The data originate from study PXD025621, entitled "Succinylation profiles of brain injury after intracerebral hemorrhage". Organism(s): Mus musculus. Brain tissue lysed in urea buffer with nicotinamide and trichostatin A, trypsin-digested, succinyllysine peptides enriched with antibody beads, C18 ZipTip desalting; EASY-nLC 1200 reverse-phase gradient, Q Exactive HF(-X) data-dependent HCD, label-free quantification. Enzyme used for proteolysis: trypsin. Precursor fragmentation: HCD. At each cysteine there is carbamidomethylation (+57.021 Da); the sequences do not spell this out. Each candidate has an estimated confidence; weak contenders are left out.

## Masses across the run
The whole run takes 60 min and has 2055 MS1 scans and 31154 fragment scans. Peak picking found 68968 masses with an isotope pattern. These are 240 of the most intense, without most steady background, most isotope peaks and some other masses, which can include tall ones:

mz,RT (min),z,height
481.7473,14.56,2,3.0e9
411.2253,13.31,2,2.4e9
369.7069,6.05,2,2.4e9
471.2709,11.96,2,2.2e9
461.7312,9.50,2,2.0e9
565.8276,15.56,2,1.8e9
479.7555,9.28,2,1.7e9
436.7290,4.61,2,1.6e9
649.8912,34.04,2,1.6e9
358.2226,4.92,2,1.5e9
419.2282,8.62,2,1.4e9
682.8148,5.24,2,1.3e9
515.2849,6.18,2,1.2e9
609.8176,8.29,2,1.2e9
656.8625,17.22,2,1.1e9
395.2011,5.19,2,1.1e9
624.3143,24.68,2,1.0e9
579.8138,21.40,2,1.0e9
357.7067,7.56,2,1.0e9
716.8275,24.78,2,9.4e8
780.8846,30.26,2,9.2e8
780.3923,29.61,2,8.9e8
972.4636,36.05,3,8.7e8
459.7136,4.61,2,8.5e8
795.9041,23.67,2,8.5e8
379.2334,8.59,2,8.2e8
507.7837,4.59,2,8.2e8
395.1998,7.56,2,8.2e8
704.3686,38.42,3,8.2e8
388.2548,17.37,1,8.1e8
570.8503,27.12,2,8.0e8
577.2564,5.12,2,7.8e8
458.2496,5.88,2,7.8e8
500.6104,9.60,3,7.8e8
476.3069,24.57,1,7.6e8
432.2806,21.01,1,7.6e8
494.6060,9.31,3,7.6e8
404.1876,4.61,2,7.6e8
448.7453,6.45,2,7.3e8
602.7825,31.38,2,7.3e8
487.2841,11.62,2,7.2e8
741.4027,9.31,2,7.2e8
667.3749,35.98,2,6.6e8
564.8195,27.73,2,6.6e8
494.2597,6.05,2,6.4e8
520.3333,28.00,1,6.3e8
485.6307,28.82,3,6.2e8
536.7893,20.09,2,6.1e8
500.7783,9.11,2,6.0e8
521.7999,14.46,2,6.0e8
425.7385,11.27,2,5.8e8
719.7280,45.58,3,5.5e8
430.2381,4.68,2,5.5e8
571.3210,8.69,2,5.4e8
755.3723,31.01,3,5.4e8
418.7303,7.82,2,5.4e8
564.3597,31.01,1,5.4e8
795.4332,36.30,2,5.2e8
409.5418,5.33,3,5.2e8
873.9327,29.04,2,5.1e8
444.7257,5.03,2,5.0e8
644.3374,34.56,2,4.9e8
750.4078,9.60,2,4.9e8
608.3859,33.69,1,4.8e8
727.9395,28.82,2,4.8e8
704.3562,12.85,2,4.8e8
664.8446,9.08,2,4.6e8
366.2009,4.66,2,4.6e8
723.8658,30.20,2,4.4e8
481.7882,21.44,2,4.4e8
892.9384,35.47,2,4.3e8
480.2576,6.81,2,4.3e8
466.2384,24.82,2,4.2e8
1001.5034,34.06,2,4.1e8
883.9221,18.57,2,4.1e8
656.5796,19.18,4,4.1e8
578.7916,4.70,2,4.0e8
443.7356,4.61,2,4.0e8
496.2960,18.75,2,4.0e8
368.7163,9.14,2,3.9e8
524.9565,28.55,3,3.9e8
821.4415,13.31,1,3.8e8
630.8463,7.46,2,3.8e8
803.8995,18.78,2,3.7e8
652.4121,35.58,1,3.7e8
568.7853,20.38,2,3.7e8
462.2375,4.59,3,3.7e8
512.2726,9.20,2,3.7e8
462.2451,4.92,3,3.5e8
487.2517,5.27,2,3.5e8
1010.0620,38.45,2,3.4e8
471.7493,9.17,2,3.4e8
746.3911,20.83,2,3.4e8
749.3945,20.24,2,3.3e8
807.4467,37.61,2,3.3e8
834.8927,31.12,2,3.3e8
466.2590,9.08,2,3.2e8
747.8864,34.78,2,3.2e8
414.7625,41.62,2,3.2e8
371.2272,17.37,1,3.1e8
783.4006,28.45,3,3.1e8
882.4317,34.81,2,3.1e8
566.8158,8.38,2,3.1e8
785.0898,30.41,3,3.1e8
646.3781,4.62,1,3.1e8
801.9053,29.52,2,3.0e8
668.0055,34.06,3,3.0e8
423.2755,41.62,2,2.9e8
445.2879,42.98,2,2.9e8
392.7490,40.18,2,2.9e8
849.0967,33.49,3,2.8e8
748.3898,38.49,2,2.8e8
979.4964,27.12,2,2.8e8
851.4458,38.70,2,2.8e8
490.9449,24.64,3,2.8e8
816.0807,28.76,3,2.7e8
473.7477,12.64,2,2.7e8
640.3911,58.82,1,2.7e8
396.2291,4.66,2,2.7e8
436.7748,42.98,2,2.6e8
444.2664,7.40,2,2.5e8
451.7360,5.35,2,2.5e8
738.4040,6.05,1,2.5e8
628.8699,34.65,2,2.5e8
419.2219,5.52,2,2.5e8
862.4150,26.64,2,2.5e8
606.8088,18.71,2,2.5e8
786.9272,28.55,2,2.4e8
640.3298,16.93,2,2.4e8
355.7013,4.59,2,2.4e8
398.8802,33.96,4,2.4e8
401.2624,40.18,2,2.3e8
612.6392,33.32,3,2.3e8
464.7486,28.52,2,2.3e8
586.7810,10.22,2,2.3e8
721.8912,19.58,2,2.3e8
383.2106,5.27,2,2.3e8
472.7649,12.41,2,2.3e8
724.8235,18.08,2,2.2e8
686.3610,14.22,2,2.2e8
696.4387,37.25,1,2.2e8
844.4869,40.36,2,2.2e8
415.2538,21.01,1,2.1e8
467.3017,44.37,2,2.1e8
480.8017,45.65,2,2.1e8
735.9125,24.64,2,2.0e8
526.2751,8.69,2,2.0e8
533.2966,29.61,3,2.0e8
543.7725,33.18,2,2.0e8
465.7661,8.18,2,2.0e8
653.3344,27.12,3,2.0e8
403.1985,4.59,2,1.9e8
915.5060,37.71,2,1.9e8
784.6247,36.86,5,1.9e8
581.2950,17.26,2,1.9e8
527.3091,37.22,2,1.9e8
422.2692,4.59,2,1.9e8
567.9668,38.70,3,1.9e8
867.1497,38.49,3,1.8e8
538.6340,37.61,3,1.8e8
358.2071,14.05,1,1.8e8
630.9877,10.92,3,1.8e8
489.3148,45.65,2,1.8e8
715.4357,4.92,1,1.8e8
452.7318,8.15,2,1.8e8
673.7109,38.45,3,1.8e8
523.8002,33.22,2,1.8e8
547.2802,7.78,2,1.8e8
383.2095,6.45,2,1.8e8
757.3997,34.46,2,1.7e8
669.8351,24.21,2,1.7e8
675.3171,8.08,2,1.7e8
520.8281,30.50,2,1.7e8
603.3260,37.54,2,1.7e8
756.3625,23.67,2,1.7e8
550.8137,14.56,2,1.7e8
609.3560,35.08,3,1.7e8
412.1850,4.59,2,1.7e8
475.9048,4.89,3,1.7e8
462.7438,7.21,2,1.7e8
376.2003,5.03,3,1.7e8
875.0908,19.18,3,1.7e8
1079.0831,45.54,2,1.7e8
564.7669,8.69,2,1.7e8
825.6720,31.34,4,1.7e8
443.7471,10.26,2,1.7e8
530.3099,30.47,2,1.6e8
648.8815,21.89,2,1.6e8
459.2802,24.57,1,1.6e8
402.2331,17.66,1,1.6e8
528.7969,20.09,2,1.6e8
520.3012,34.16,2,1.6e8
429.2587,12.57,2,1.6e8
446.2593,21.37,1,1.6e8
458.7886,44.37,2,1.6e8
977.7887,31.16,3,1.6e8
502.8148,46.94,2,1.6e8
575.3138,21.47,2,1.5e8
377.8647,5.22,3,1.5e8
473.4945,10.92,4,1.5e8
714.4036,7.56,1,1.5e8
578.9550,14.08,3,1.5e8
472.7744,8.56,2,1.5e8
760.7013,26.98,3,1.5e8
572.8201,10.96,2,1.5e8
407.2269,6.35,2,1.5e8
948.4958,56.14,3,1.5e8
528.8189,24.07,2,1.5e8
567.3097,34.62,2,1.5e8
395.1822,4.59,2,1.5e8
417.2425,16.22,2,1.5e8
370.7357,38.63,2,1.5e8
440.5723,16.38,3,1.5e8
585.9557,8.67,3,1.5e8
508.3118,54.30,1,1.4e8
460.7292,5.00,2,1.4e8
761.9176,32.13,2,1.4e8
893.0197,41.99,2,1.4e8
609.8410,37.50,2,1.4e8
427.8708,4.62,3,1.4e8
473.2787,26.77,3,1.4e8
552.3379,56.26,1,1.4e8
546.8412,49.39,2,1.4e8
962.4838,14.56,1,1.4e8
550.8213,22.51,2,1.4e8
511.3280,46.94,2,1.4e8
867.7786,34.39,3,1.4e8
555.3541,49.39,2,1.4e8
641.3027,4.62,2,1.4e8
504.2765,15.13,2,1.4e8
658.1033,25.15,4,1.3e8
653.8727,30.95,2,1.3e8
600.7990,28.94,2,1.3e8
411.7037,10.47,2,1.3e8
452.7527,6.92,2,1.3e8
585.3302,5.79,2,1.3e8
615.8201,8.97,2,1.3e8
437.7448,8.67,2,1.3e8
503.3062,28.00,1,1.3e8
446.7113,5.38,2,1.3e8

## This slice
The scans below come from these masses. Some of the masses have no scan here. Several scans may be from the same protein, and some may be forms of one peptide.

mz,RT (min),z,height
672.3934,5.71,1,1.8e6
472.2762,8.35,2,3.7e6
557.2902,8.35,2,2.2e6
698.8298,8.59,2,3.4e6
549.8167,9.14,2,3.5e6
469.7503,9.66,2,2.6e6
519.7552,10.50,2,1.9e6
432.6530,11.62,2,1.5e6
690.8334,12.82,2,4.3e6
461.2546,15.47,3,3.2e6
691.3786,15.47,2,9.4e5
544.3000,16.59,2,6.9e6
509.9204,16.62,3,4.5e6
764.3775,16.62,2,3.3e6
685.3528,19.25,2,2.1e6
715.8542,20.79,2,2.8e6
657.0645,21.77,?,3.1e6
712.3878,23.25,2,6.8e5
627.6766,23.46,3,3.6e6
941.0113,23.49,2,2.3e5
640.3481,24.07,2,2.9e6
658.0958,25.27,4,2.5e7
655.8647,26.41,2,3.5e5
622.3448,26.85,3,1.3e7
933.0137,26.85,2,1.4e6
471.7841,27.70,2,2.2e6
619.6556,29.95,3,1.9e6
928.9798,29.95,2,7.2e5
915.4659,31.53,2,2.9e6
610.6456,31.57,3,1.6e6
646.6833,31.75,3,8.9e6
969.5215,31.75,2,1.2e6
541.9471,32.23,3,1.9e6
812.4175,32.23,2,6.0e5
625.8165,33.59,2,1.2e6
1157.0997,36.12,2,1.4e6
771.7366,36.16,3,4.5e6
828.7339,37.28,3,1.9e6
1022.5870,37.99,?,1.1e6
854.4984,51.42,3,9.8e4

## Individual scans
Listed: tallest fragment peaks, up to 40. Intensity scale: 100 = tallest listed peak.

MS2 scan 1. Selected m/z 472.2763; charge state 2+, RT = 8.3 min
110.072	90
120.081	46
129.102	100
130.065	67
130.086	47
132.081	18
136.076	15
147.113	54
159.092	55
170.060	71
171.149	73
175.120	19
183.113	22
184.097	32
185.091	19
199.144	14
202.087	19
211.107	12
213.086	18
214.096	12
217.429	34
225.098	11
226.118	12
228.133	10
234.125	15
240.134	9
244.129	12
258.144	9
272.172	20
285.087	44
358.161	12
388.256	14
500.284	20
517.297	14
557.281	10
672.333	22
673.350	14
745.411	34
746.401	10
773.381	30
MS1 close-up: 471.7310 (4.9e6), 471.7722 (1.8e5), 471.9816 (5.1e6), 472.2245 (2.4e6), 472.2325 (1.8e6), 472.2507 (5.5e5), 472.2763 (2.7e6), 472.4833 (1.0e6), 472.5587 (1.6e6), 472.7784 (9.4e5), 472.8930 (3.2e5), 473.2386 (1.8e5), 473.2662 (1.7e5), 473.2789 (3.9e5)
Top candidate: VVK(succ)ELQK, high
Source protein: Malonyl-CoA decarboxylase, mitochondrial (Mlycd, Q99J39)
Assignments: 129.102 y1-H2O+, 130.086 y1-NH3+, 147.113 y1+, 171.149 a2+, 199.144 b2+, 258.144 y2-NH3+, 388.256 y3+, 517.297 y4+, 745.411 y5+

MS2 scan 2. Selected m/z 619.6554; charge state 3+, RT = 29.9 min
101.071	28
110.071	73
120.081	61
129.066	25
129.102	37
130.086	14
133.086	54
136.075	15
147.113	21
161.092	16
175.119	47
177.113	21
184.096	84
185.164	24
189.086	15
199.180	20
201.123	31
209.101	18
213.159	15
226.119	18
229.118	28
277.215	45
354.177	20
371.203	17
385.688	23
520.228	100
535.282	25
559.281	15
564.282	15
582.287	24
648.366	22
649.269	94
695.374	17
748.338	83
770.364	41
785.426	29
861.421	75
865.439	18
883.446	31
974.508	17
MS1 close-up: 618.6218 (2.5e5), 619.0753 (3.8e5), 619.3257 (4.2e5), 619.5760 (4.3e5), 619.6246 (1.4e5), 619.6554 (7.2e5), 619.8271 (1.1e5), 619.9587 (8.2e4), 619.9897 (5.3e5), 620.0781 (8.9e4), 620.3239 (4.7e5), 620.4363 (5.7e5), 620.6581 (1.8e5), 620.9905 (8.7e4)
Top candidate: TSPQQK(succ)LIIVEGCQR, high
Source protein: Sodium/potassium-transporting ATPase subunit alpha-3 (Atp1a3, Q6PIC6) (or a close relative)
Assignments: 101.071 immonium Q, 161.092 a2+, 175.119 y1+, 185.164 internal-IV-CO, 189.086 b2+, 201.123 internal-VE-CO, 213.159 internal-IV, 226.119 internal-PQ, 229.118 internal-VE, 354.177 internal-PQQ, 385.688 b6++, 520.228 y4+, 582.287 internal-PQQK(succ), 649.269 y5+, 695.374 internal-PQQK(succ)L, 748.338 y6+, 770.364 b6+, 861.421 y7+, 865.439 b7-H2O+, 883.446 b7+, 974.508 y8+

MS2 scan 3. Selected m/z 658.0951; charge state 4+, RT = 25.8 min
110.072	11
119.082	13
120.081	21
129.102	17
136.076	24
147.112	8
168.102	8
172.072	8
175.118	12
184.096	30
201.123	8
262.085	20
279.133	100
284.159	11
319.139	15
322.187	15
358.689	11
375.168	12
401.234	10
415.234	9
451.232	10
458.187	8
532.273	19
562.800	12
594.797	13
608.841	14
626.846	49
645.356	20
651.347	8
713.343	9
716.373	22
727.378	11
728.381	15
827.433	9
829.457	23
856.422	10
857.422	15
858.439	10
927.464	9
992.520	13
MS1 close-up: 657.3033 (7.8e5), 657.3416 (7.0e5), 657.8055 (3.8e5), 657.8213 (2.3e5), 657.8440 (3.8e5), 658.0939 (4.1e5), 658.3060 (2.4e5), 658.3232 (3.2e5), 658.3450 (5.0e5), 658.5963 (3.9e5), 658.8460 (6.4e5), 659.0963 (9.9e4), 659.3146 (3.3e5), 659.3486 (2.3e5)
Top candidate: no peptide assigned

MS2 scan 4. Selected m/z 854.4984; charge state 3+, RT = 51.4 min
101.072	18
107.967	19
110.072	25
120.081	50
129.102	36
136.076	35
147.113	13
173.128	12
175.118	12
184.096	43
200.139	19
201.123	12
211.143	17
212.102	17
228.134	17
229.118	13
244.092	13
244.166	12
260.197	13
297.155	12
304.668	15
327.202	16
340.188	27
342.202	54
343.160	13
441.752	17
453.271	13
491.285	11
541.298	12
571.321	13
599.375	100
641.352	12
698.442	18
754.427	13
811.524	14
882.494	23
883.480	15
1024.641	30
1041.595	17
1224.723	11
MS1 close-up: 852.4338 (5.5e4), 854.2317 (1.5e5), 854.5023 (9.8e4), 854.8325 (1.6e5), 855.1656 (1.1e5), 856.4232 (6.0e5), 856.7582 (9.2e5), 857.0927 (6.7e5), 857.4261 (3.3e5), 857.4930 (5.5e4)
Top candidate: IK(succ)PTTLQVENISIGGVLVPLELK, high
Source protein: CB1 cannabinoid receptor-interacting protein 1 (Cnrip1, Q5M8N0)
Assignments: 101.072 immonium Q, 129.102 y1-H2O+, 147.113 y1+, 228.134 internal-IGG, 260.197 y2+, 327.202 internal-IGGV, 340.188 internal-PLE, 342.202 b2+, 343.160 internal-VEN, 441.752 b7++, 453.271 internal-PLEL, 491.285 b8++, 541.298 internal-PTTLQ, 599.375 y5+, 641.352 b5+, 698.442 y6+, 754.427 b6+, 811.524 y7+, 882.494 b7+, 1024.641 y10+

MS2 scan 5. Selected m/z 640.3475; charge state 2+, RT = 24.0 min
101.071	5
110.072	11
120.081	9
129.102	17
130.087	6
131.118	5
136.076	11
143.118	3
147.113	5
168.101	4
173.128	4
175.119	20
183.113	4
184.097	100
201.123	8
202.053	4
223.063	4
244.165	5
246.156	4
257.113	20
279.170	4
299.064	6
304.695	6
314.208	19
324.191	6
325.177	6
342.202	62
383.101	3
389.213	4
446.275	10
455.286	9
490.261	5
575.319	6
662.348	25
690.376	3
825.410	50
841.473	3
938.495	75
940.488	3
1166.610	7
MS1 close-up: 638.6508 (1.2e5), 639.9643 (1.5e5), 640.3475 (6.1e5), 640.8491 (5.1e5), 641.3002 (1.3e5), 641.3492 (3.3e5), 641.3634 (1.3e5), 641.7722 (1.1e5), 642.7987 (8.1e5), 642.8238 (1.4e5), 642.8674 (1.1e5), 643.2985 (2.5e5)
Top candidate: IK(succ)LYSESLAR, high
Source protein: Rab GDP dissociation inhibitor alpha (Gdi1, P50396) (or a close relative)
Assignments: 136.076 immonium Y, 173.128 internal-SL-CO, 175.119 y1+, 183.113 internal-SL-H2O, 201.123 internal-SL, 246.156 y2+, 314.208 a2+, 324.191 b2-H2O+, 325.177 b2-NH3+, 342.202 b2+, 446.275 y4+, 455.286 b3+, 575.319 y5+, 662.348 y6+, 825.410 y7+, 938.495 y8+, 1166.610 y9+

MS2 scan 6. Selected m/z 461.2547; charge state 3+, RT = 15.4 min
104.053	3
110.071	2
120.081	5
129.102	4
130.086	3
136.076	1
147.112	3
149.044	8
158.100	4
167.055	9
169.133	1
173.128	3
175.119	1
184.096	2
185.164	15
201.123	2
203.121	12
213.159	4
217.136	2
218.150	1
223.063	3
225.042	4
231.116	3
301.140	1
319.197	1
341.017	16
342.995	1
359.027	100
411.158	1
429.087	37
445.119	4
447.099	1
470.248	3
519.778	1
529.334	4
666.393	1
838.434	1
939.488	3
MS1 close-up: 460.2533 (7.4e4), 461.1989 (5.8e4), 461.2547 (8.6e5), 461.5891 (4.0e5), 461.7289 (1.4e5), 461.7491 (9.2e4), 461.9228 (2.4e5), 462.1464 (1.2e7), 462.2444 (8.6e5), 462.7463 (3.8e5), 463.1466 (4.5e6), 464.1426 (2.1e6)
Top candidate: VIMVTGDHPITAK, high
Source protein: Sodium/potassium-transporting ATPase subunit alpha-3 (Atp1a3, Q6PIC6) (or a close relative)
Assignments: 104.053 immonium M, 110.071 immonium H, 129.102 y1-H2O+, 130.086 y1-NH3+, 147.112 y1+, 185.164 a2+, 201.123 y2-NH3+, 213.159 b2+, 218.150 y2+, 319.197 y3+, 470.248 y9++, 519.778 y10++, 529.334 y5+, 666.393 y6+, 838.434 y8+, 939.488 y9+

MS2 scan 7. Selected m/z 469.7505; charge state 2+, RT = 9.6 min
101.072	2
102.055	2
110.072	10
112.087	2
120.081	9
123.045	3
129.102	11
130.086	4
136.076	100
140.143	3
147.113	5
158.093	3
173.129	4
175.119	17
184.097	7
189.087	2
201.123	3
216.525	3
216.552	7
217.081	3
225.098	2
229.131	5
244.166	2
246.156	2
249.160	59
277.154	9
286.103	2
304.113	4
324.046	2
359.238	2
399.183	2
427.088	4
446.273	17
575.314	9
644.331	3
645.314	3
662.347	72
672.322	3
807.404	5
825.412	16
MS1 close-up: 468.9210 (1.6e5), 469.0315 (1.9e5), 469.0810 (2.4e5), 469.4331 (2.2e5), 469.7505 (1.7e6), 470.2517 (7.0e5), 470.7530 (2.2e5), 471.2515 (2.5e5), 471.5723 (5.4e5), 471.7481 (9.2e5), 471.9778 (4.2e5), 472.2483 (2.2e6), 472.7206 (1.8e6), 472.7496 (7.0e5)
Compared with scan 5, the neutral mass is about 341.19 Da lighter. Recurring here: scan 5's y1+, y2+, y4+, y5+, y6+ and y7+.
Top candidate: LYSESLAR, high
Source protein: Rab GDP dissociation inhibitor alpha (Gdi1, P50396) (or a close relative)
Assignments: 102.055 immonium E, 112.087 immonium R-NH3, 136.076 immonium Y, 158.093 y1-NH3+, 173.129 internal-SL-CO, 175.119 y1+, 189.087 internal-SE-CO, 201.123 internal-SL, 217.081 internal-SE, 229.131 y2-NH3+, 246.156 y2+, 249.160 a2+, 277.154 b2+, 286.103 internal-SES-H2O, 304.113 internal-SES, 359.238 y3+, 446.273 y4+, 575.314 y5+, 644.331 y6-H2O+, 645.314 y6-NH3+, 662.347 y6+, 807.404 y7-H2O+, 825.412 y7+

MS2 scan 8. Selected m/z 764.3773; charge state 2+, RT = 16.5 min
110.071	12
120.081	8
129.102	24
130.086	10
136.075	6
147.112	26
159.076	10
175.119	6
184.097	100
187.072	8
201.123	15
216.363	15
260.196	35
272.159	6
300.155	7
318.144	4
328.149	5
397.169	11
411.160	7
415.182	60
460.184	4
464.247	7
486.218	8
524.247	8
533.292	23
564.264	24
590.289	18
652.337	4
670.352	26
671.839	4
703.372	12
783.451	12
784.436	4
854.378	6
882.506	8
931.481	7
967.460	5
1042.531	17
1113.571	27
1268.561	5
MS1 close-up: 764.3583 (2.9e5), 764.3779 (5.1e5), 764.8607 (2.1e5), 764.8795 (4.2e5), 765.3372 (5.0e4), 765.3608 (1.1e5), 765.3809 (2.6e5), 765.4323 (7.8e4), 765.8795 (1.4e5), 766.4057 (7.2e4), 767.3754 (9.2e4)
Top candidate: DAK(succ)ACVIHGTDLK, high
Source protein: Sodium/potassium-transporting ATPase subunit alpha-3 (Atp1a3, Q6PIC6)
Assignments: 110.071 immonium H, 129.102 y1-H2O+, 130.086 y1-NH3+, 147.112 y1+, 159.076 a2+, 187.072 b2+, 260.196 y2+, 272.159 internal-AK(succ)-CO, 300.155 internal-AK(succ), 397.169 b3-H2O+, 411.160 internal-HGTD, 415.182 b3+, 460.184 internal-K(succ)AC, 486.218 b4+, 533.292 y5+, 652.337 y6-H2O+, 670.352 y6+, 882.506 y8+, 1042.531 y9+, 1113.571 y10+, 1268.561 b11+

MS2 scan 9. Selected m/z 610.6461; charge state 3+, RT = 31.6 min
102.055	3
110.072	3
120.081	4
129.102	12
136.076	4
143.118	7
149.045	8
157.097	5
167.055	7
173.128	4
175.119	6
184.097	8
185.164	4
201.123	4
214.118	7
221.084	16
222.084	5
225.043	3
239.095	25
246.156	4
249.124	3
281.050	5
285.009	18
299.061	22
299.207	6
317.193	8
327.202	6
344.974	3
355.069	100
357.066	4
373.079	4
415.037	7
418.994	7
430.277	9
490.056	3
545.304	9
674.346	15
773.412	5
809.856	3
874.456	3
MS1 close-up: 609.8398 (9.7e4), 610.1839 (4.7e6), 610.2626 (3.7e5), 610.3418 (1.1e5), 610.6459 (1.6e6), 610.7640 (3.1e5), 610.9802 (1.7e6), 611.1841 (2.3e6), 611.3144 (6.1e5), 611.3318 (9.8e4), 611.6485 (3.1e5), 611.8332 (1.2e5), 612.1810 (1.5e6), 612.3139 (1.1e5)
Top candidate: GVGIISEGNETVEDIAAR, high
Source protein: Sodium/potassium-transporting ATPase subunit alpha-3 (Atp1a3, Q6PIC6) (or a close relative)
Assignments: 102.055 immonium E, 129.102 a2+, 157.097 b2+, 175.119 y1+, 214.118 b3+, 246.156 y2+, 299.207 a4+, 317.193 y3+, 327.202 b4+, 430.277 y4+, 545.304 y5+, 674.346 y6+, 773.412 y7+, 874.456 y8+

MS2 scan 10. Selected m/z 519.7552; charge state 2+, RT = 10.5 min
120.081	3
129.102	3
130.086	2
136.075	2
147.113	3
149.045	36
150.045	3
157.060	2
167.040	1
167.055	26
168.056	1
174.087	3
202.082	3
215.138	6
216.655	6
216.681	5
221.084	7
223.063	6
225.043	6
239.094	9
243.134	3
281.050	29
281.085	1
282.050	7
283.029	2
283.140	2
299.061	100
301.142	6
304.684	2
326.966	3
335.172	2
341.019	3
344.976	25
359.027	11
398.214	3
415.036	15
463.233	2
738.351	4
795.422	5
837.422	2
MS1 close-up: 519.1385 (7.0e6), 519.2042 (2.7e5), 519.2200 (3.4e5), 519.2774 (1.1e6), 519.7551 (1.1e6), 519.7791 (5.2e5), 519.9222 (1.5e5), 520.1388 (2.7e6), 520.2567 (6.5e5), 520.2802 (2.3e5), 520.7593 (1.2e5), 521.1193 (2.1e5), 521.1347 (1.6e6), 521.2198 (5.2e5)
Top candidate: NSVFQQGMK, fairly high
Source protein: Sodium/potassium-transporting ATPase subunit alpha-3 (Atp1a3, Q6PIC6) (or a close relative)
Assignments: 120.081 immonium F, 129.102 y1-H2O+, 130.086 y1-NH3+, 147.113 y1+, 174.087 a2+, 202.082 b2+, 283.140 b3-H2O+, 335.172 y3+, 463.233 y4+, 738.351 y6+, 837.422 y7+

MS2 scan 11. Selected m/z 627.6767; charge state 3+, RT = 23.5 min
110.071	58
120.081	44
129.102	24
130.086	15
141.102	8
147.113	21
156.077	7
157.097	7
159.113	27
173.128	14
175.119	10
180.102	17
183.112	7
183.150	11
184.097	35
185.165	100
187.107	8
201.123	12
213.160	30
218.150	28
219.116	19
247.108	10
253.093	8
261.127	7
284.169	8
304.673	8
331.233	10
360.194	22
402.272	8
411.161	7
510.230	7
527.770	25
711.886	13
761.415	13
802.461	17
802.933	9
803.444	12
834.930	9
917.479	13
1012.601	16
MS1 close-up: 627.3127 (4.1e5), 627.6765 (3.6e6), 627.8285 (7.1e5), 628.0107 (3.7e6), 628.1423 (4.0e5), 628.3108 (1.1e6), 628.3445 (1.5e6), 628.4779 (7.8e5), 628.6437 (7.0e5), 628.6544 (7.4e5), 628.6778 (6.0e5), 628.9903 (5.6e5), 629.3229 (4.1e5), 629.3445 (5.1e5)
Compared with scan 6, this peptide measures about 499.27 Da heavier. Recurring here: scan 6's b2+, y1+ and y2+.
Top candidate: VIM(ox)VTGDHPITAK(succ)AIAK, high
Source protein: Sodium/potassium-transporting ATPase subunit alpha-3 (Atp1a3, Q6PIC6) (or a close relative)
Assignments: 110.071 immonium H, 129.102 y1-H2O+, 130.086 y1-NH3+, 147.113 y1+, 185.165 a2+, 201.123 y2-NH3+, 213.160 b2+, 218.150 y2+, 219.116 internal-M(ox)V-CO, 247.108 internal-M(ox)V, 253.093 internal-DH, 261.127 internal-IM(ox), 331.233 y3+, 360.194 b3+, 402.272 y4+, 411.161 internal-TGDH, 711.886 y13++, 761.415 y14++, 802.461 y7+, 802.933 y15-CH4SO++, 834.930 y15++, 1012.601 y9+

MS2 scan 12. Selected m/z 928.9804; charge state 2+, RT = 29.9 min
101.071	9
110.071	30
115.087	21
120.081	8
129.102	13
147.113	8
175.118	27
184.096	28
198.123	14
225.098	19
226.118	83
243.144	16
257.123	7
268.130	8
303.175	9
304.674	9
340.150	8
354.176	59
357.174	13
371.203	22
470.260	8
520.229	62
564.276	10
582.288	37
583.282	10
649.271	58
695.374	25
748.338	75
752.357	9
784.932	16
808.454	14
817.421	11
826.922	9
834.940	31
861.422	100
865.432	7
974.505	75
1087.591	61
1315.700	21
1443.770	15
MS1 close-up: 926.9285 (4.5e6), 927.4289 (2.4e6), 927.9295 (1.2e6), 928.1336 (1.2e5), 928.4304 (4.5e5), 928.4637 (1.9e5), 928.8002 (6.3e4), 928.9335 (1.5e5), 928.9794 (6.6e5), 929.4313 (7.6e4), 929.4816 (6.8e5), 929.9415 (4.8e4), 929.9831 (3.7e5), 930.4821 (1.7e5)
Same neutral mass as scan 2, in a different charge state and at about the same time. The peaks in common include that scan's y1+, y4+, y5+, y6+, y7+ and y8+.
Top candidate: TSPQQK(succ)LIIVEGCQR, high
Source protein: Sodium/potassium-transporting ATPase subunit alpha-3 (Atp1a3, Q6PIC6) (or a close relative)
Assignments: 101.071 immonium Q, 175.118 y1+, 198.123 internal-PQ-CO, 226.118 internal-PQ, 257.123 internal-QQ, 268.130 b3-H2O+, 303.175 y2+, 354.176 internal-PQQ, 357.174 internal-QK(succ), 470.260 internal-QK(succ)L, 520.229 y4+, 582.288 internal-PQQK(succ), 649.271 y5+, 695.374 internal-PQQK(succ)L, 748.338 y6+, 752.357 b6-H2O+, 808.454 internal-PQQK(succ)LI, 834.940 y13++, 861.422 y7+, 865.432 b7-H2O+, 974.505 y8+, 1087.591 y9+, 1315.700 y10+, 1443.770 y11+

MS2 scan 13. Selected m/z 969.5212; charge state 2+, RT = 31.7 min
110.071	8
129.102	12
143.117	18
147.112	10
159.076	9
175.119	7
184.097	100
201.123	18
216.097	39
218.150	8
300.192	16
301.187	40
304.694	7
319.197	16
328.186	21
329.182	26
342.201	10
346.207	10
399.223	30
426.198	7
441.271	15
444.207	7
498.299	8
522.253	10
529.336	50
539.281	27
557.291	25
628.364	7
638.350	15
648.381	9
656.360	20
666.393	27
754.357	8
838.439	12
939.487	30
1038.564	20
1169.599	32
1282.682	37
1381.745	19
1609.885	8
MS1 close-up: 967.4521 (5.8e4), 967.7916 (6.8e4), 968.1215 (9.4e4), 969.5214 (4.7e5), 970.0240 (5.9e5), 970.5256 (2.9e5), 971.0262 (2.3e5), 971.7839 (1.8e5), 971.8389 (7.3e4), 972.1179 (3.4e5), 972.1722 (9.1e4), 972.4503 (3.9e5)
Against scan 6, the neutral mass is about 556.29 Da heavier. Shared peaks include scan 6's y1+, y2+, y3+, y5+, y6+, y8+ and y9+.
Top candidate: SAGIK(succ)VIMVTGDHPITAK, high
Source protein: Sodium/potassium-transporting ATPase subunit alpha-3 (Atp1a3, Q6PIC6) (or a close relative)
Assignments: 110.071 immonium H, 129.102 y1-H2O+, 147.112 y1+, 159.076 b2+, 201.123 y2-NH3+, 216.097 b3+, 218.150 y2+, 300.192 internal-K(succ)V-CO, 301.187 y3-H2O+, 319.197 y3+, 328.186 internal-K(succ)V, 329.182 b4+, 342.201 internal-IK(succ), 399.223 internal-GIK(succ), 441.271 internal-IK(succ)V, 529.336 y5+, 539.281 b5-H2O+, 557.291 b5+, 628.364 a6+, 638.350 b6-H2O+, 648.381 y6-H2O+, 656.360 b6+, 666.393 y6+, 838.439 y8+, 939.487 y9+, 1038.564 y10+, 1169.599 y11+, 1282.682 y12+, 1381.745 y13+

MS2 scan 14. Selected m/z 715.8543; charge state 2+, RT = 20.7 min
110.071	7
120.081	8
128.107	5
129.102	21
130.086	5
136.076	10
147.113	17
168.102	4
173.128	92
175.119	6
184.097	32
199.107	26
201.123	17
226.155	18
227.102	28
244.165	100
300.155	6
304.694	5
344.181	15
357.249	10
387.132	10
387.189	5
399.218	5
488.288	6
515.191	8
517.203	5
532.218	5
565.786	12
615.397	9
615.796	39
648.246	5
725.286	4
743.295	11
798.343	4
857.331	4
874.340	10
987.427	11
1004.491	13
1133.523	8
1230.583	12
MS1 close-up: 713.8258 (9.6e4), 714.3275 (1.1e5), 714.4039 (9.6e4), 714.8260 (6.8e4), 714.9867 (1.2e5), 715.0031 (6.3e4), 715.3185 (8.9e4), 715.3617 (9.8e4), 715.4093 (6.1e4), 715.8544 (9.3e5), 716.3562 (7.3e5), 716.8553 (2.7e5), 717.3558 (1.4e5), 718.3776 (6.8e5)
Top candidate: unassigned

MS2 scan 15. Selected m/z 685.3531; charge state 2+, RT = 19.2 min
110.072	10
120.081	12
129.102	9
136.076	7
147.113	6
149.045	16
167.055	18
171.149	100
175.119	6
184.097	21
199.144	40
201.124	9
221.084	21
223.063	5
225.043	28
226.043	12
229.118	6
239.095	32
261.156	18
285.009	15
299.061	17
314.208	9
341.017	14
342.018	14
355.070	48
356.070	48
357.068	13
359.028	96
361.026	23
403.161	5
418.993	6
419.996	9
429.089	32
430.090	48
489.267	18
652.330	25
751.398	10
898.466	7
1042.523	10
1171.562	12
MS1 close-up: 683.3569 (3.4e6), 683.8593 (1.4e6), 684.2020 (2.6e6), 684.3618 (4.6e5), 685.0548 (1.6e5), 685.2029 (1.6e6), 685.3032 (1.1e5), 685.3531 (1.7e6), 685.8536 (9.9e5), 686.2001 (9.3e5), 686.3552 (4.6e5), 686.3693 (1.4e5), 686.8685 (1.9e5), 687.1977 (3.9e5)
Top candidate: VVEGSFVYK(succ)GGK, high
Source protein: Rab GDP dissociation inhibitor alpha (Gdi1, P50396)
Assignments: 120.081 immonium F, 129.102 y1-H2O+, 136.076 immonium Y, 147.113 y1+, 171.149 a2+, 199.144 b2+, 261.156 y3+, 489.267 y4+, 652.330 y5+, 751.398 y6+, 898.466 y7+, 1042.523 y9+, 1171.562 y10+

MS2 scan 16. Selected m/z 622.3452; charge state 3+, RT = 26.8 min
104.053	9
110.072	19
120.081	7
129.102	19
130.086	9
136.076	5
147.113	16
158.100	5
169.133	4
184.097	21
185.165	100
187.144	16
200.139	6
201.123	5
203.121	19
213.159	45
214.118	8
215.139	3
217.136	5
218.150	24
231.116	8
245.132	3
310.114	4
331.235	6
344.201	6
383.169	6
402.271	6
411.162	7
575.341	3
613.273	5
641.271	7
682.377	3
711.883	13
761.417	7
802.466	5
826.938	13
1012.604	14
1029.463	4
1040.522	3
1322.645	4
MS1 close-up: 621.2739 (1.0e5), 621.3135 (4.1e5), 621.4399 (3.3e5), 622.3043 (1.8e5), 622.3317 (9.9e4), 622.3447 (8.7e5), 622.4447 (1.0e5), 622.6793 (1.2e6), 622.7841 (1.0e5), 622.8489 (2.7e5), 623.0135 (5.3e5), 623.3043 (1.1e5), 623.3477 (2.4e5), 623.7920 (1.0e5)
Compared with scan 11, this peptide measures about 15.99 Da lighter. The peaks in common include scan 11's y1+, y2+, y3+, y4+, y7+, y9+, y13++ and y14++. Shifted by that mass, divided by the ion's charge: scan 11's b3+ to 344.201, y15++ to 826.938.
Top candidate: VIMVTGDHPITAK(succ)AIAK, high
Source protein: Sodium/potassium-transporting ATPase subunit alpha-3 (Atp1a3, Q6PIC6) (or a close relative)
Assignments: 104.053 immonium M, 110.072 immonium H, 129.102 y1-H2O+, 130.086 y1-NH3+, 147.113 y1+, 185.165 a2+, 187.144 internal-IT-CO, 200.139 y2-H2O+, 201.123 y2-NH3+, 203.121 internal-MV-CO, 213.159 b2+, 215.139 internal-IT, 217.136 internal-IM-CO, 218.150 y2+, 231.116 internal-MV, 245.132 internal-IM, 310.114 internal-GDH, 331.235 y3+, 344.201 b3+, 402.271 y4+, 411.162 internal-TGDH, 575.341 y10++, 682.377 internal-PITAK(succ)A, 711.883 y13++, 761.417 y14++, 802.466 y7+, 826.938 y15++, 1012.604 y9+

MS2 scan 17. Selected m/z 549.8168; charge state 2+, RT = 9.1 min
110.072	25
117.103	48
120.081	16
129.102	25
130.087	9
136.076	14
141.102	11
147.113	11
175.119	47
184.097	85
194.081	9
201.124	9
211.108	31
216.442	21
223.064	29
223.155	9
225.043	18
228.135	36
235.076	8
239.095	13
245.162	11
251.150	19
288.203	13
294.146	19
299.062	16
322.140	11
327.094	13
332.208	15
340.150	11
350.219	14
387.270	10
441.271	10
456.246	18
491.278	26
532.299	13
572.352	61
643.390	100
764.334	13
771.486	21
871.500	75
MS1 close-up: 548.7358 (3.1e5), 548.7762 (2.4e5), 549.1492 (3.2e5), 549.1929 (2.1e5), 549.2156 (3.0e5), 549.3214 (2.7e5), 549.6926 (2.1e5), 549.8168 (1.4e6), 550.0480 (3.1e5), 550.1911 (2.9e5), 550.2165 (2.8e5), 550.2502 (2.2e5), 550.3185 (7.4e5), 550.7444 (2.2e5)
Top candidate: VQK(succ)AGQVIR, high
Source protein: Rab GDP dissociation inhibitor alpha (Gdi1, P50396)
Assignments: 175.119 y1+, 211.108 b2-NH3+, 228.135 b2+, 288.203 y2+, 387.270 y3+, 456.246 b3+, 572.352 y5+, 643.390 y6+, 871.500 y7+

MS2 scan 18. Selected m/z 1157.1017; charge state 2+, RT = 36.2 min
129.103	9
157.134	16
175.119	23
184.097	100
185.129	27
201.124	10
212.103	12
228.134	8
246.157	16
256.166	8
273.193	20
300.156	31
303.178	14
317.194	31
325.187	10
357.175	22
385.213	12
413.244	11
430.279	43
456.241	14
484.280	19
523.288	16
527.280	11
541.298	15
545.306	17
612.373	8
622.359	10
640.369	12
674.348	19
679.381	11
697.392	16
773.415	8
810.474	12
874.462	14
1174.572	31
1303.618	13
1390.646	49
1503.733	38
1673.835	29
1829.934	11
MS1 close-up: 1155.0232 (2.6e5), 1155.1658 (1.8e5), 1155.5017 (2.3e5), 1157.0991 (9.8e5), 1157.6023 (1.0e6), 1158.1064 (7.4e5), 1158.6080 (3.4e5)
Against scan 9, this peptide measures about 483.27 Da heavier. Shared peaks include that scan's y1+, y2+, y3+, y4+, y5+, y6+, y7+ and y8+. Shifted by that mass: that scan's b2+ to 640.369 (b6+ here), b3+ to 697.392 (b7+ here), b4+ to 810.474 (b8+ here).
Top candidate: AIAK(succ)GVGIISEGNETVEDIAAR, high
Source protein: Sodium/potassium-transporting ATPase subunit alpha-3 (Atp1a3, Q6PIC6) (or a close relative)
Assignments: 157.134 a2+, 175.119 y1+, 185.129 b2+, 201.124 internal-IS, 246.157 y2+, 256.166 b3+, 300.156 internal-AK(succ), 317.194 y3+, 357.175 internal-AK(succ)G, 413.244 internal-IAK(succ), 430.279 y4+, 484.280 b4+, 523.288 b5-H2O+, 541.298 b5+, 545.306 y5+, 612.373 a6+, 622.359 b6-H2O+, 640.369 b6+, 674.348 y6+, 679.381 b7-H2O+, 697.392 b7+, 773.415 y7+, 810.474 b8+, 874.462 y8+, 1174.572 y11+, 1303.618 y12+, 1390.646 y13+, 1503.733 y14+, 1673.835 y16+, 1829.934 y18+

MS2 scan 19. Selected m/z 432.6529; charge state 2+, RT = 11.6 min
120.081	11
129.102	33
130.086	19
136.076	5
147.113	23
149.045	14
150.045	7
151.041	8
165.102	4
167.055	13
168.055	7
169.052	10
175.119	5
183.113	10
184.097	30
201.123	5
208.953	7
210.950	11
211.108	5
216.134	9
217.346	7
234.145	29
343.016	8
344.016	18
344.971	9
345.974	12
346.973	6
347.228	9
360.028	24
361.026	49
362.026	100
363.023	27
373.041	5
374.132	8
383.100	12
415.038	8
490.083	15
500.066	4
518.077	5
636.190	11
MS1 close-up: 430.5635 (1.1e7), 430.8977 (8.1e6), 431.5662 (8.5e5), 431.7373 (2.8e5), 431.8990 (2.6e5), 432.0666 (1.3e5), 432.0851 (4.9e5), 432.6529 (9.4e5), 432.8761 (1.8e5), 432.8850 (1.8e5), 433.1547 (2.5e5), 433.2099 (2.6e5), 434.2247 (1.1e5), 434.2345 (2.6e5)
Top candidate: no peptide assigned

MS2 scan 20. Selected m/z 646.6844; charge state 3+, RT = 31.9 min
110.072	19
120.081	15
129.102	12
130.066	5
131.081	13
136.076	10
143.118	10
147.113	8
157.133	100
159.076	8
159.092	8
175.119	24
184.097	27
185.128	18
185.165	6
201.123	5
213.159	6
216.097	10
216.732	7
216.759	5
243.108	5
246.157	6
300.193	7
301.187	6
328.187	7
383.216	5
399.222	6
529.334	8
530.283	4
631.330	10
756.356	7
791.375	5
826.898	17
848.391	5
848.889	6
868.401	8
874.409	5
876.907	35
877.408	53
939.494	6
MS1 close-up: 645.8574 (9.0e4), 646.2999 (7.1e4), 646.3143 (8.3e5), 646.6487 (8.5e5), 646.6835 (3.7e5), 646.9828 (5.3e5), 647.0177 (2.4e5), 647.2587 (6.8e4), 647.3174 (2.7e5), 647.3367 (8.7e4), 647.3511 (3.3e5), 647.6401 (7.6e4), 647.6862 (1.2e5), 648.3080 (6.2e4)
The same neutral mass as scan 13, in a different charge state and at about the same time. Shared peaks include that scan's b2+, b3+, y1+, y5+ and y9+.
Top candidate: SAGIK(succ)VIMVTGDHPITAK, fairly high
Source protein: Sodium/potassium-transporting ATPase subunit alpha-3 (Atp1a3, Q6PIC6) (or a close relative)
Assignments: 110.072 immonium H, 129.102 y1-H2O+, 131.081 a2+, 147.113 y1+, 159.076 b2+, 201.123 y2-NH3+, 216.097 b3+, 301.187 y3-H2O+, 529.334 y5+, 939.494 y9+

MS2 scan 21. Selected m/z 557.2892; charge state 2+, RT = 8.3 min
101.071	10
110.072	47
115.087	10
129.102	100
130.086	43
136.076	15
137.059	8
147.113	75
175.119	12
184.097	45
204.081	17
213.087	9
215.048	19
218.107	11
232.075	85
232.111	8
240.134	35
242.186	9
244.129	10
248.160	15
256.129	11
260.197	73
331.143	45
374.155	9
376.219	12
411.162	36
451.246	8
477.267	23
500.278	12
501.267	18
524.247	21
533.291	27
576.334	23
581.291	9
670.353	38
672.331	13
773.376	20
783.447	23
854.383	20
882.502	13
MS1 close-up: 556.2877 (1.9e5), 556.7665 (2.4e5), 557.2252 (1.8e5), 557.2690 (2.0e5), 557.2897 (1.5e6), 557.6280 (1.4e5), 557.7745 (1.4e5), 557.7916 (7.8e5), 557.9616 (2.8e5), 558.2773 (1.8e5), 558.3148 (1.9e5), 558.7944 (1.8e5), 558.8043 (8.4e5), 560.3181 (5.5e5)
Relative to scan 8, the neutral mass is about 414.18 Da lighter. The peaks in common include scan 8's y1+, y2+, y5+, y6+ and y8+. Shifted by that mass: that scan's b11+ to 854.383 (b8+ here).
Top candidate: ACVIHGTDLK, high
Source protein: Sodium/potassium-transporting ATPase subunit alpha-3 (Atp1a3, Q6PIC6)
Assignments: 110.072 immonium H, 129.102 y1-H2O+, 130.086 y1-NH3+, 147.113 y1+, 204.081 a2+, 232.075 b2+, 242.186 y2-H2O+, 260.197 y2+, 331.143 b3+, 411.162 internal-HGTD, 533.291 y5+, 581.291 b5+, 670.353 y6+, 854.383 b8+, 882.502 y8+

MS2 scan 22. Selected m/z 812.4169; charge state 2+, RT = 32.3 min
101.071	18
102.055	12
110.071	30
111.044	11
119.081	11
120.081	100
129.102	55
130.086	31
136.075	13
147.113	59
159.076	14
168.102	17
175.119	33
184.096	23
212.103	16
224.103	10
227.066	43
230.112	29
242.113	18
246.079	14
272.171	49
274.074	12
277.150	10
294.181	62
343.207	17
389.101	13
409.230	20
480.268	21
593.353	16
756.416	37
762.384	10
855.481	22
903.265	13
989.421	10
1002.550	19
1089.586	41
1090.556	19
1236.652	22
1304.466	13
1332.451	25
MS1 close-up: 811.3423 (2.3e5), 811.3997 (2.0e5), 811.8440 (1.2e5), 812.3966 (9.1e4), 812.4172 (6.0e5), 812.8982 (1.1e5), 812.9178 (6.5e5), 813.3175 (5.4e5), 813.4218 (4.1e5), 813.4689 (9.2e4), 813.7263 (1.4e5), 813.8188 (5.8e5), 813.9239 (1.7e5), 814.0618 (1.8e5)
Top candidate: ASTQFSFVYLAHPR, high
Source protein: DmX-like protein 2 (Dmxl2, Q8BPN8)
Assignments: 101.071 immonium Q, 110.071 immonium H, 120.081 immonium F, 136.075 immonium Y, 159.076 b2+, 175.119 y1+, 212.103 internal-TQ-H2O, 230.112 internal-TQ, 242.113 b3-H2O+, 272.171 y2+, 409.230 y3+, 480.268 y4+, 593.353 y5+, 756.416 y6+, 855.481 y7+, 1002.550 y8+, 1089.586 y9+, 1236.652 y10+

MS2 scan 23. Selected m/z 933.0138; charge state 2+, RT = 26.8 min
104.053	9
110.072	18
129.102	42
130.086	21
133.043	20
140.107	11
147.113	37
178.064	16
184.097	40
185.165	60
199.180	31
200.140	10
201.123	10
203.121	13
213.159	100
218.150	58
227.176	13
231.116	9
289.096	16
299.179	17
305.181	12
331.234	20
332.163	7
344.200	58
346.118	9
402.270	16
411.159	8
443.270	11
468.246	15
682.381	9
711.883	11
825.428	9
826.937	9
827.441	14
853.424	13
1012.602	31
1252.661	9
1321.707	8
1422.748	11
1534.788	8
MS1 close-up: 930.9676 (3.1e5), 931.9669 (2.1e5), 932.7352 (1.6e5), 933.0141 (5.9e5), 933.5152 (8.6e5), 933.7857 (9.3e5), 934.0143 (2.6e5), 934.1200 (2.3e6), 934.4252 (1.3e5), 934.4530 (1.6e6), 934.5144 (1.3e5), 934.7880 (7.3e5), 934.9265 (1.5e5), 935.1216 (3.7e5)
The same neutral mass as scan 16, in a different charge state and at about the same time. Shared peaks include scan 16's b3+, y1+, y2+, y3+, y4+, y9+, y13++ and y15++.
Top candidate: VIMVTGDHPITAK(succ)AIAK, high
Source protein: Sodium/potassium-transporting ATPase subunit alpha-3 (Atp1a3, Q6PIC6) (or a close relative)
Assignments: 104.053 immonium M, 110.072 immonium H, 129.102 y1-H2O+, 130.086 y1-NH3+, 147.113 y1+, 185.165 a2+, 200.140 y2-H2O+, 201.123 y2-NH3+, 203.121 internal-MV-CO, 213.159 b2+, 218.150 y2+, 231.116 internal-MV, 331.234 y3+, 332.163 internal-MVT, 344.200 b3+, 402.270 y4+, 411.159 internal-TGDH, 443.270 b4+, 711.883 y13++, 825.428 a8+, 826.937 y15++, 827.441 y15++ isotope, 853.424 b8+, 1012.602 y9+, 1321.707 y12+, 1422.748 y13+, 1534.788 b14+

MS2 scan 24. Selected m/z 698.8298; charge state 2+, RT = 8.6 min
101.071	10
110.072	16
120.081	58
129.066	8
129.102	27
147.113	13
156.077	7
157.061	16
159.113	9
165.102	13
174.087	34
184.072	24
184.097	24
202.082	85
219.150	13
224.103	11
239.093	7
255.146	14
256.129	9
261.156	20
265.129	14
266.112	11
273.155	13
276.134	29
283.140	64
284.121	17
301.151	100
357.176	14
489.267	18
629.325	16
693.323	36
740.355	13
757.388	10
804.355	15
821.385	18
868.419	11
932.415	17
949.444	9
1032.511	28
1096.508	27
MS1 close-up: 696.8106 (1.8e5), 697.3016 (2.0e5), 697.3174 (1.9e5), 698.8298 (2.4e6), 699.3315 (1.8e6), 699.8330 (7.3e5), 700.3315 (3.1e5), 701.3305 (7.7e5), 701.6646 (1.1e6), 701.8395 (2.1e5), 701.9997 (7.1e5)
Relative to scan 10, this peptide measures about 358.15 Da heavier. Recurring here: that scan's b2+ and y1+. Shifted by that mass: that scan's y3+ to 693.323 (y5+ here), y4+ to 821.385 (y6+ here), y6+ to 1096.508 (y8+ here).
Top candidate: NSVFQQGM(ox)K(succ)NK, high
Source protein: Sodium/potassium-transporting ATPase subunit alpha-3 (Atp1a3, Q6PIC6) (or a close relative)
Assignments: 101.071 immonium Q, 120.081 immonium F, 129.102 y1-H2O+, 147.113 y1+, 174.087 a2+, 184.072 b2-H2O+, 202.082 b2+, 261.156 y2+, 273.155 a3+, 276.134 internal-FQ, 283.140 b3-H2O+, 284.121 b3-NH3+, 301.151 b3+, 489.267 y3+, 629.325 y5-CH4SO+, 693.323 y5+, 757.388 y6-CH4SO+, 804.355 y6-NH3+, 821.385 y6+, 932.415 y7-NH3+, 949.444 y7+, 1032.511 y8-CH4SO+, 1096.508 y8+

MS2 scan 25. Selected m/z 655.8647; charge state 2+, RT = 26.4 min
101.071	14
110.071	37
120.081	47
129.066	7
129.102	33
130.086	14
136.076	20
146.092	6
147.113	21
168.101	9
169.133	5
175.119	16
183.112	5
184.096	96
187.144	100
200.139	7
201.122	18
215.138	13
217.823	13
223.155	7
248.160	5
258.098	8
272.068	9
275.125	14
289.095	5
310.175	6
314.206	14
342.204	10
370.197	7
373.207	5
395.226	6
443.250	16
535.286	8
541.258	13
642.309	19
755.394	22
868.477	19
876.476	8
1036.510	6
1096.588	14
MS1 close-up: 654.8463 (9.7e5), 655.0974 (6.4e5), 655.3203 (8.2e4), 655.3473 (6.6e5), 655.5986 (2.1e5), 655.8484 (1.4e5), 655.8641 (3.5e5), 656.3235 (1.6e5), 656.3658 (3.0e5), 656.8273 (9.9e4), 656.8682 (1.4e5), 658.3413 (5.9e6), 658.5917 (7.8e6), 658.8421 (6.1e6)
Top candidate: TIK(succ)LLTGSSYK, high
Source protein: CB1 cannabinoid receptor-interacting protein 1 (Cnrip1, Q5M8N0)
Assignments: 129.102 y1-H2O+, 130.086 y1-NH3+, 136.076 immonium Y, 147.113 y1+, 187.144 a2+, 215.138 b2+, 310.175 y2+, 443.250 b3+, 541.258 y5+, 642.309 y6+, 755.394 y7+, 868.477 y8+, 1096.588 y9+

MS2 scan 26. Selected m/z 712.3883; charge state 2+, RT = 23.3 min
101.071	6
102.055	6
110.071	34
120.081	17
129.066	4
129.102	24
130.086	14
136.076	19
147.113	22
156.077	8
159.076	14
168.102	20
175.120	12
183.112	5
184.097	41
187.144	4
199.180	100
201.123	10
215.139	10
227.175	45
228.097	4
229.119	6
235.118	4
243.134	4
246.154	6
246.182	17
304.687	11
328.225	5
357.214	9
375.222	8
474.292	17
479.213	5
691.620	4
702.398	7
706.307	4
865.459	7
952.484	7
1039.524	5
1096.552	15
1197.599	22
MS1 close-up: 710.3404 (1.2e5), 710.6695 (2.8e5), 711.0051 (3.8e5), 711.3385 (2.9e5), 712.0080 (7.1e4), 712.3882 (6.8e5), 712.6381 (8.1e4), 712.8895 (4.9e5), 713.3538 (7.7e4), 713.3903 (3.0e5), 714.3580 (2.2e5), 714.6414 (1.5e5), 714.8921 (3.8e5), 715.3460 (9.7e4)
Top candidate: LLTGSSYK(succ)VEVK, high
Source protein: CB1 cannabinoid receptor-interacting protein 1 (Cnrip1, Q5M8N0)
Assignments: 102.055 immonium E, 129.102 y1-H2O+, 130.086 y1-NH3+, 136.076 immonium Y, 147.113 y1+, 159.076 internal-TG, 187.144 internal-LT-CO, 199.180 a2+, 201.123 internal-VE-CO, 215.139 internal-LT, 227.175 b2+, 229.119 internal-VE, 246.182 y2+, 328.225 b3+, 357.214 y3-H2O+, 375.222 y3+, 474.292 y4+, 479.213 internal-SYK(succ), 702.398 y5+, 865.459 y6+, 952.484 y7+, 1039.524 y8+, 1096.552 y9+, 1197.599 y10+

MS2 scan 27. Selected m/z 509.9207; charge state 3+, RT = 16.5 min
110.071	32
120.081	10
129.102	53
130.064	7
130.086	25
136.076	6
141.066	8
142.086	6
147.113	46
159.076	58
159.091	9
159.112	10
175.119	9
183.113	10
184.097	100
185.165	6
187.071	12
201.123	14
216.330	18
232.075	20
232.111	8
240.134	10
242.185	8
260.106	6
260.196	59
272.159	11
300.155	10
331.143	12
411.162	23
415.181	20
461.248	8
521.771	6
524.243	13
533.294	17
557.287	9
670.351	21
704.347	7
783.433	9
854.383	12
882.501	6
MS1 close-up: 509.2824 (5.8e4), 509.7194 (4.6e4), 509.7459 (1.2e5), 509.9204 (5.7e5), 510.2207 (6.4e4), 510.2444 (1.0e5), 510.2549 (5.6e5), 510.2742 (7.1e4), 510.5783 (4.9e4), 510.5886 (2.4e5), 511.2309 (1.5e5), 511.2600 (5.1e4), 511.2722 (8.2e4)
Same neutral mass as scan 8, in a different charge state and at about the same time. The peaks in common include scan 8's b2+, b3+, y1+, y2+, y5+, y6+ and y8+.
Top candidate: DAK(succ)ACVIHGTDLK, high
Source protein: Sodium/potassium-transporting ATPase subunit alpha-3 (Atp1a3, Q6PIC6)
Assignments: 110.071 immonium H, 129.102 y1-H2O+, 130.086 y1-NH3+, 147.113 y1+, 159.076 a2+, 187.071 b2+, 232.075 internal-AC, 232.111 internal-CV-CO, 242.185 y2-H2O+, 260.106 internal-CV, 260.196 y2+, 272.159 internal-AK(succ)-CO, 300.155 internal-AK(succ), 331.143 internal-ACV, 411.162 internal-HGTD, 415.181 b3+, 521.771 y9++, 533.294 y5+, 557.287 y10++, 670.351 y6+, 783.433 y7+, 882.501 y8+

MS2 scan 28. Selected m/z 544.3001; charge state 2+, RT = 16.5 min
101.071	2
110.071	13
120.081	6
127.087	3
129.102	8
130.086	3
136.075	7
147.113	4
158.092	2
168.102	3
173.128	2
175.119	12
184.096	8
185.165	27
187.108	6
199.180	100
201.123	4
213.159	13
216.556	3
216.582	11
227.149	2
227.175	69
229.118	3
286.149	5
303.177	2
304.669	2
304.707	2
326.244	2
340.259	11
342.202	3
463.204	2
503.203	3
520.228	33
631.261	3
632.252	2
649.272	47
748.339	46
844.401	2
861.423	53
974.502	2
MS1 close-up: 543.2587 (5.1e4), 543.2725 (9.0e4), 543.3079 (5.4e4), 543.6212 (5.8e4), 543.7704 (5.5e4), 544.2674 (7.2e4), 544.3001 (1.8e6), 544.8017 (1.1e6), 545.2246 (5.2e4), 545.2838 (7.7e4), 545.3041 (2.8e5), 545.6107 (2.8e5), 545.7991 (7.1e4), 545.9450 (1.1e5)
Relative to scan 2, the neutral mass is about 769.36 Da lighter. The peaks in common include scan 2's y1+, y4+, y5+, y6+, y7+ and y8+.
Top candidate: LIIVEGCQR, high
Source protein: Sodium/potassium-transporting ATPase subunit alpha-3 (Atp1a3, Q6PIC6) (or a close relative)
Assignments: 101.071 immonium Q, 158.092 y1-NH3+, 175.119 y1+, 185.165 internal-IV-CO, 199.180 a2+, 201.123 internal-VE-CO, 213.159 internal-IV, 227.175 b2+, 229.118 internal-VE, 286.149 y2-NH3+, 303.177 y2+, 326.244 internal-IIV, 340.259 b3+, 342.202 internal-IVE, 463.204 y3+, 503.203 y4-NH3+, 520.228 y4+, 631.261 y5-H2O+, 649.272 y5+, 748.339 y6+, 844.401 y7-NH3+, 861.423 y7+, 974.502 y8+

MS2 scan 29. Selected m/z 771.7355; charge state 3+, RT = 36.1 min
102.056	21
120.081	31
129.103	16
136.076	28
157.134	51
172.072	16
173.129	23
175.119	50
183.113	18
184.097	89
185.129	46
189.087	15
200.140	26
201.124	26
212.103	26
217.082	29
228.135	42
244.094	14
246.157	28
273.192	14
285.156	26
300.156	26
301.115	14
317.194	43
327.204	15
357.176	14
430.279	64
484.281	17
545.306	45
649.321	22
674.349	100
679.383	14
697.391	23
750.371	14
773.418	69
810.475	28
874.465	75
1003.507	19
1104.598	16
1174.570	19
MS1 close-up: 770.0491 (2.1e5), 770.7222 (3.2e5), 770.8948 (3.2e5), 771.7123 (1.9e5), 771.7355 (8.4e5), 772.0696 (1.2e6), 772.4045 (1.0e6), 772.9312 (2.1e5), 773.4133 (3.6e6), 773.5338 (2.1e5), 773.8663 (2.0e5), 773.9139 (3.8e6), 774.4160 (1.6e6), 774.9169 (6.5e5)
Same neutral mass as scan 18, at another charge and at about the same time. The peaks in common include scan 18's y2+, y3+, y4+, y5+, y6+, y7+, y8+ and y11+.
Top candidate: AIAK(succ)GVGIISEGNETVEDIAAR, high
Source protein: Sodium/potassium-transporting ATPase subunit alpha-3 (Atp1a3, Q6PIC6) (or a close relative)
Assignments: 102.056 immonium E, 157.134 a2+, 172.072 internal-GN, 173.129 internal-IS-CO, 175.119 y1+, 183.113 internal-IS-H2O, 185.129 b2+, 189.087 internal-SE-CO, 201.124 internal-IS, 217.082 internal-SE, 244.094 internal-NE, 246.157 y2+, 300.156 internal-AK(succ), 301.115 internal-EGN, 317.194 y3+, 327.204 internal-GVGI, 357.176 internal-AK(succ)G, 430.279 y4+, 484.281 b4+, 545.306 y5+, 674.349 y6+, 679.383 b7-H2O+, 697.391 b7+, 773.418 y7+, 810.475 b8+, 874.465 y8+, 1003.507 y9+, 1174.570 y11+

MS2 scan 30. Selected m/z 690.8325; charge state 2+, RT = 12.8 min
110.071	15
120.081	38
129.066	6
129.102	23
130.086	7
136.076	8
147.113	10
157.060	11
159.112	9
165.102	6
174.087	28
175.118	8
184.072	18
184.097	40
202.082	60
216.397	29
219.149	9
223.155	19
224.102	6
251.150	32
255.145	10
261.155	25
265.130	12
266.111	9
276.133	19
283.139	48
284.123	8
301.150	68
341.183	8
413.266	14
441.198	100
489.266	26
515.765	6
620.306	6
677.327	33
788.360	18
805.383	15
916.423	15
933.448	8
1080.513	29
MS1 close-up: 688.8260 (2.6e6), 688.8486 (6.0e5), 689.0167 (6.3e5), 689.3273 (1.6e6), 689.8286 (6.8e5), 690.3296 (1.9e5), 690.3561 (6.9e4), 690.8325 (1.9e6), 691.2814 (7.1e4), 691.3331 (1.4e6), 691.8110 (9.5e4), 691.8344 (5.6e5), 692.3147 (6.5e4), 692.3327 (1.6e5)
Relative to scan 24, the neutral mass is about 15.99 Da lighter. Shared peaks include that scan's b2+, b3+, y1+, y2+ and y3+. Moved by the same mass: that scan's y5+ to 677.327, y6+ to 805.383, y7+ to 933.448, y8+ to 1080.513.
Top candidate: NSVFQQGMK(succ)NK, high
Source protein: Sodium/potassium-transporting ATPase subunit alpha-3 (Atp1a3, Q6PIC6) (or a close relative)
Assignments: 120.081 immonium F, 129.102 y1-H2O+, 130.086 y1-NH3+, 147.113 y1+, 174.087 a2+, 184.072 b2-H2O+, 202.082 b2+, 261.155 y2+, 276.133 internal-FQ, 283.139 b3-H2O+, 284.123 b3-NH3+, 301.150 b3+, 489.266 y3+, 620.306 y4+, 677.327 y5+, 788.360 y6-NH3+, 805.383 y6+, 916.423 y7-NH3+, 933.448 y7+, 1080.513 y8+

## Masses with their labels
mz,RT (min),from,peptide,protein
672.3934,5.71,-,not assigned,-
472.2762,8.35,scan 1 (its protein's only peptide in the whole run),VVK(succ)ELQK,Mlycd (rests on one peptide)
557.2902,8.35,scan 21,ACVIHGTDLK,Atp1a3
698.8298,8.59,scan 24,NSVFQQGM(ox)K(succ)NK,Atp1a3 (or a close relative)
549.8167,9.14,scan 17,VQK(succ)AGQVIR,Gdi1
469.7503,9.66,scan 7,LYSESLAR,Gdi1 (or a close relative)
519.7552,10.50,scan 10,NSVFQQGMK,Atp1a3 (or a close relative)
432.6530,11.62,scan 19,not assigned,-
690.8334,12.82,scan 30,NSVFQQGMK(succ)NK,Atp1a3 (or a close relative)
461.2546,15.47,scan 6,VIMVTGDHPITAK,Atp1a3 (or a close relative)
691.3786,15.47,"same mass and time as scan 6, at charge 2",VIMVTGDHPITAK,Atp1a3 (or a close relative)
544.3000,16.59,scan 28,LIIVEGCQR,Atp1a3 (or a close relative)
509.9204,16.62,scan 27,DAK(succ)ACVIHGTDLK,Atp1a3
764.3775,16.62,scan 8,DAK(succ)ACVIHGTDLK,Atp1a3
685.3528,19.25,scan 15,VVEGSFVYK(succ)GGK,Gdi1
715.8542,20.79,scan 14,not assigned,-
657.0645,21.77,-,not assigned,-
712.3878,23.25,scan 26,LLTGSSYK(succ)VEVK,Cnrip1
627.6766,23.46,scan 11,VIM(ox)VTGDHPITAK(succ)AIAK,Atp1a3 (or a close relative)
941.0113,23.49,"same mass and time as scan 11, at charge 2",VIM(ox)VTGDHPITAK(succ)AIAK,Atp1a3 (or a close relative)
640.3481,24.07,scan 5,IK(succ)LYSESLAR,Gdi1 (or a close relative)
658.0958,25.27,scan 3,not assigned,-
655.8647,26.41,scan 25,TIK(succ)LLTGSSYK,Cnrip1
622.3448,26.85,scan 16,VIMVTGDHPITAK(succ)AIAK,Atp1a3 (or a close relative)
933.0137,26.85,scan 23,VIMVTGDHPITAK(succ)AIAK,Atp1a3 (or a close relative)
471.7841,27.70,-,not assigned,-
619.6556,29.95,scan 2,TSPQQK(succ)LIIVEGCQR,Atp1a3 (or a close relative)
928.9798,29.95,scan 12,TSPQQK(succ)LIIVEGCQR,Atp1a3 (or a close relative)
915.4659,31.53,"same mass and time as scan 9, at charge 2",GVGIISEGNETVEDIAAR,Atp1a3 (or a close relative)
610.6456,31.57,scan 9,GVGIISEGNETVEDIAAR,Atp1a3 (or a close relative)
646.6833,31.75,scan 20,SAGIK(succ)VIMVTGDHPITAK,Atp1a3 (or a close relative)
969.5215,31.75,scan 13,SAGIK(succ)VIMVTGDHPITAK,Atp1a3 (or a close relative)
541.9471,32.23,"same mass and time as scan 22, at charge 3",ASTQFSFVYLAHPR,Dmxl2
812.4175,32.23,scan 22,ASTQFSFVYLAHPR,Dmxl2
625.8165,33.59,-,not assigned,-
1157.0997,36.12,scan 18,AIAK(succ)GVGIISEGNETVEDIAAR,Atp1a3 (or a close relative)
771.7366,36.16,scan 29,AIAK(succ)GVGIISEGNETVEDIAAR,Atp1a3 (or a close relative)
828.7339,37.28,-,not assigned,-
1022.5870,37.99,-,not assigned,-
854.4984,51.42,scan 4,IK(succ)PTTLQVENISIGGVLVPLELK,Cnrip1

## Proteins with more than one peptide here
- Scans 2, 6, 8, 9, 10, 11, 12, 13, 16, 18, 20, 21, 23, 24, 27, 28, 29 and 30: 11 peptides of Sodium/potassium-transporting ATPase subunit alpha-3 (Atp1a3, Q6PIC6). These scans cover residues 598-637, 649-661, 683-697 and 932-942 of its 1013 residues. 9 of the peptides could also come from a close relative.
- Scans 4, 25 and 26: 3 peptides of CB1 cannabinoid receptor-interacting protein 1 (Cnrip1, Q5M8N0). These scans cover residues 37-74 of its 164 residues.
- Scans 5, 7, 15 and 17: 4 peptides of Rab GDP dissociation inhibitor alpha (Gdi1, P50396). These scans cover residues 104-115, 209-218 and 291-299 of its 447 residues. 2 of the peptides could also come from a close relative.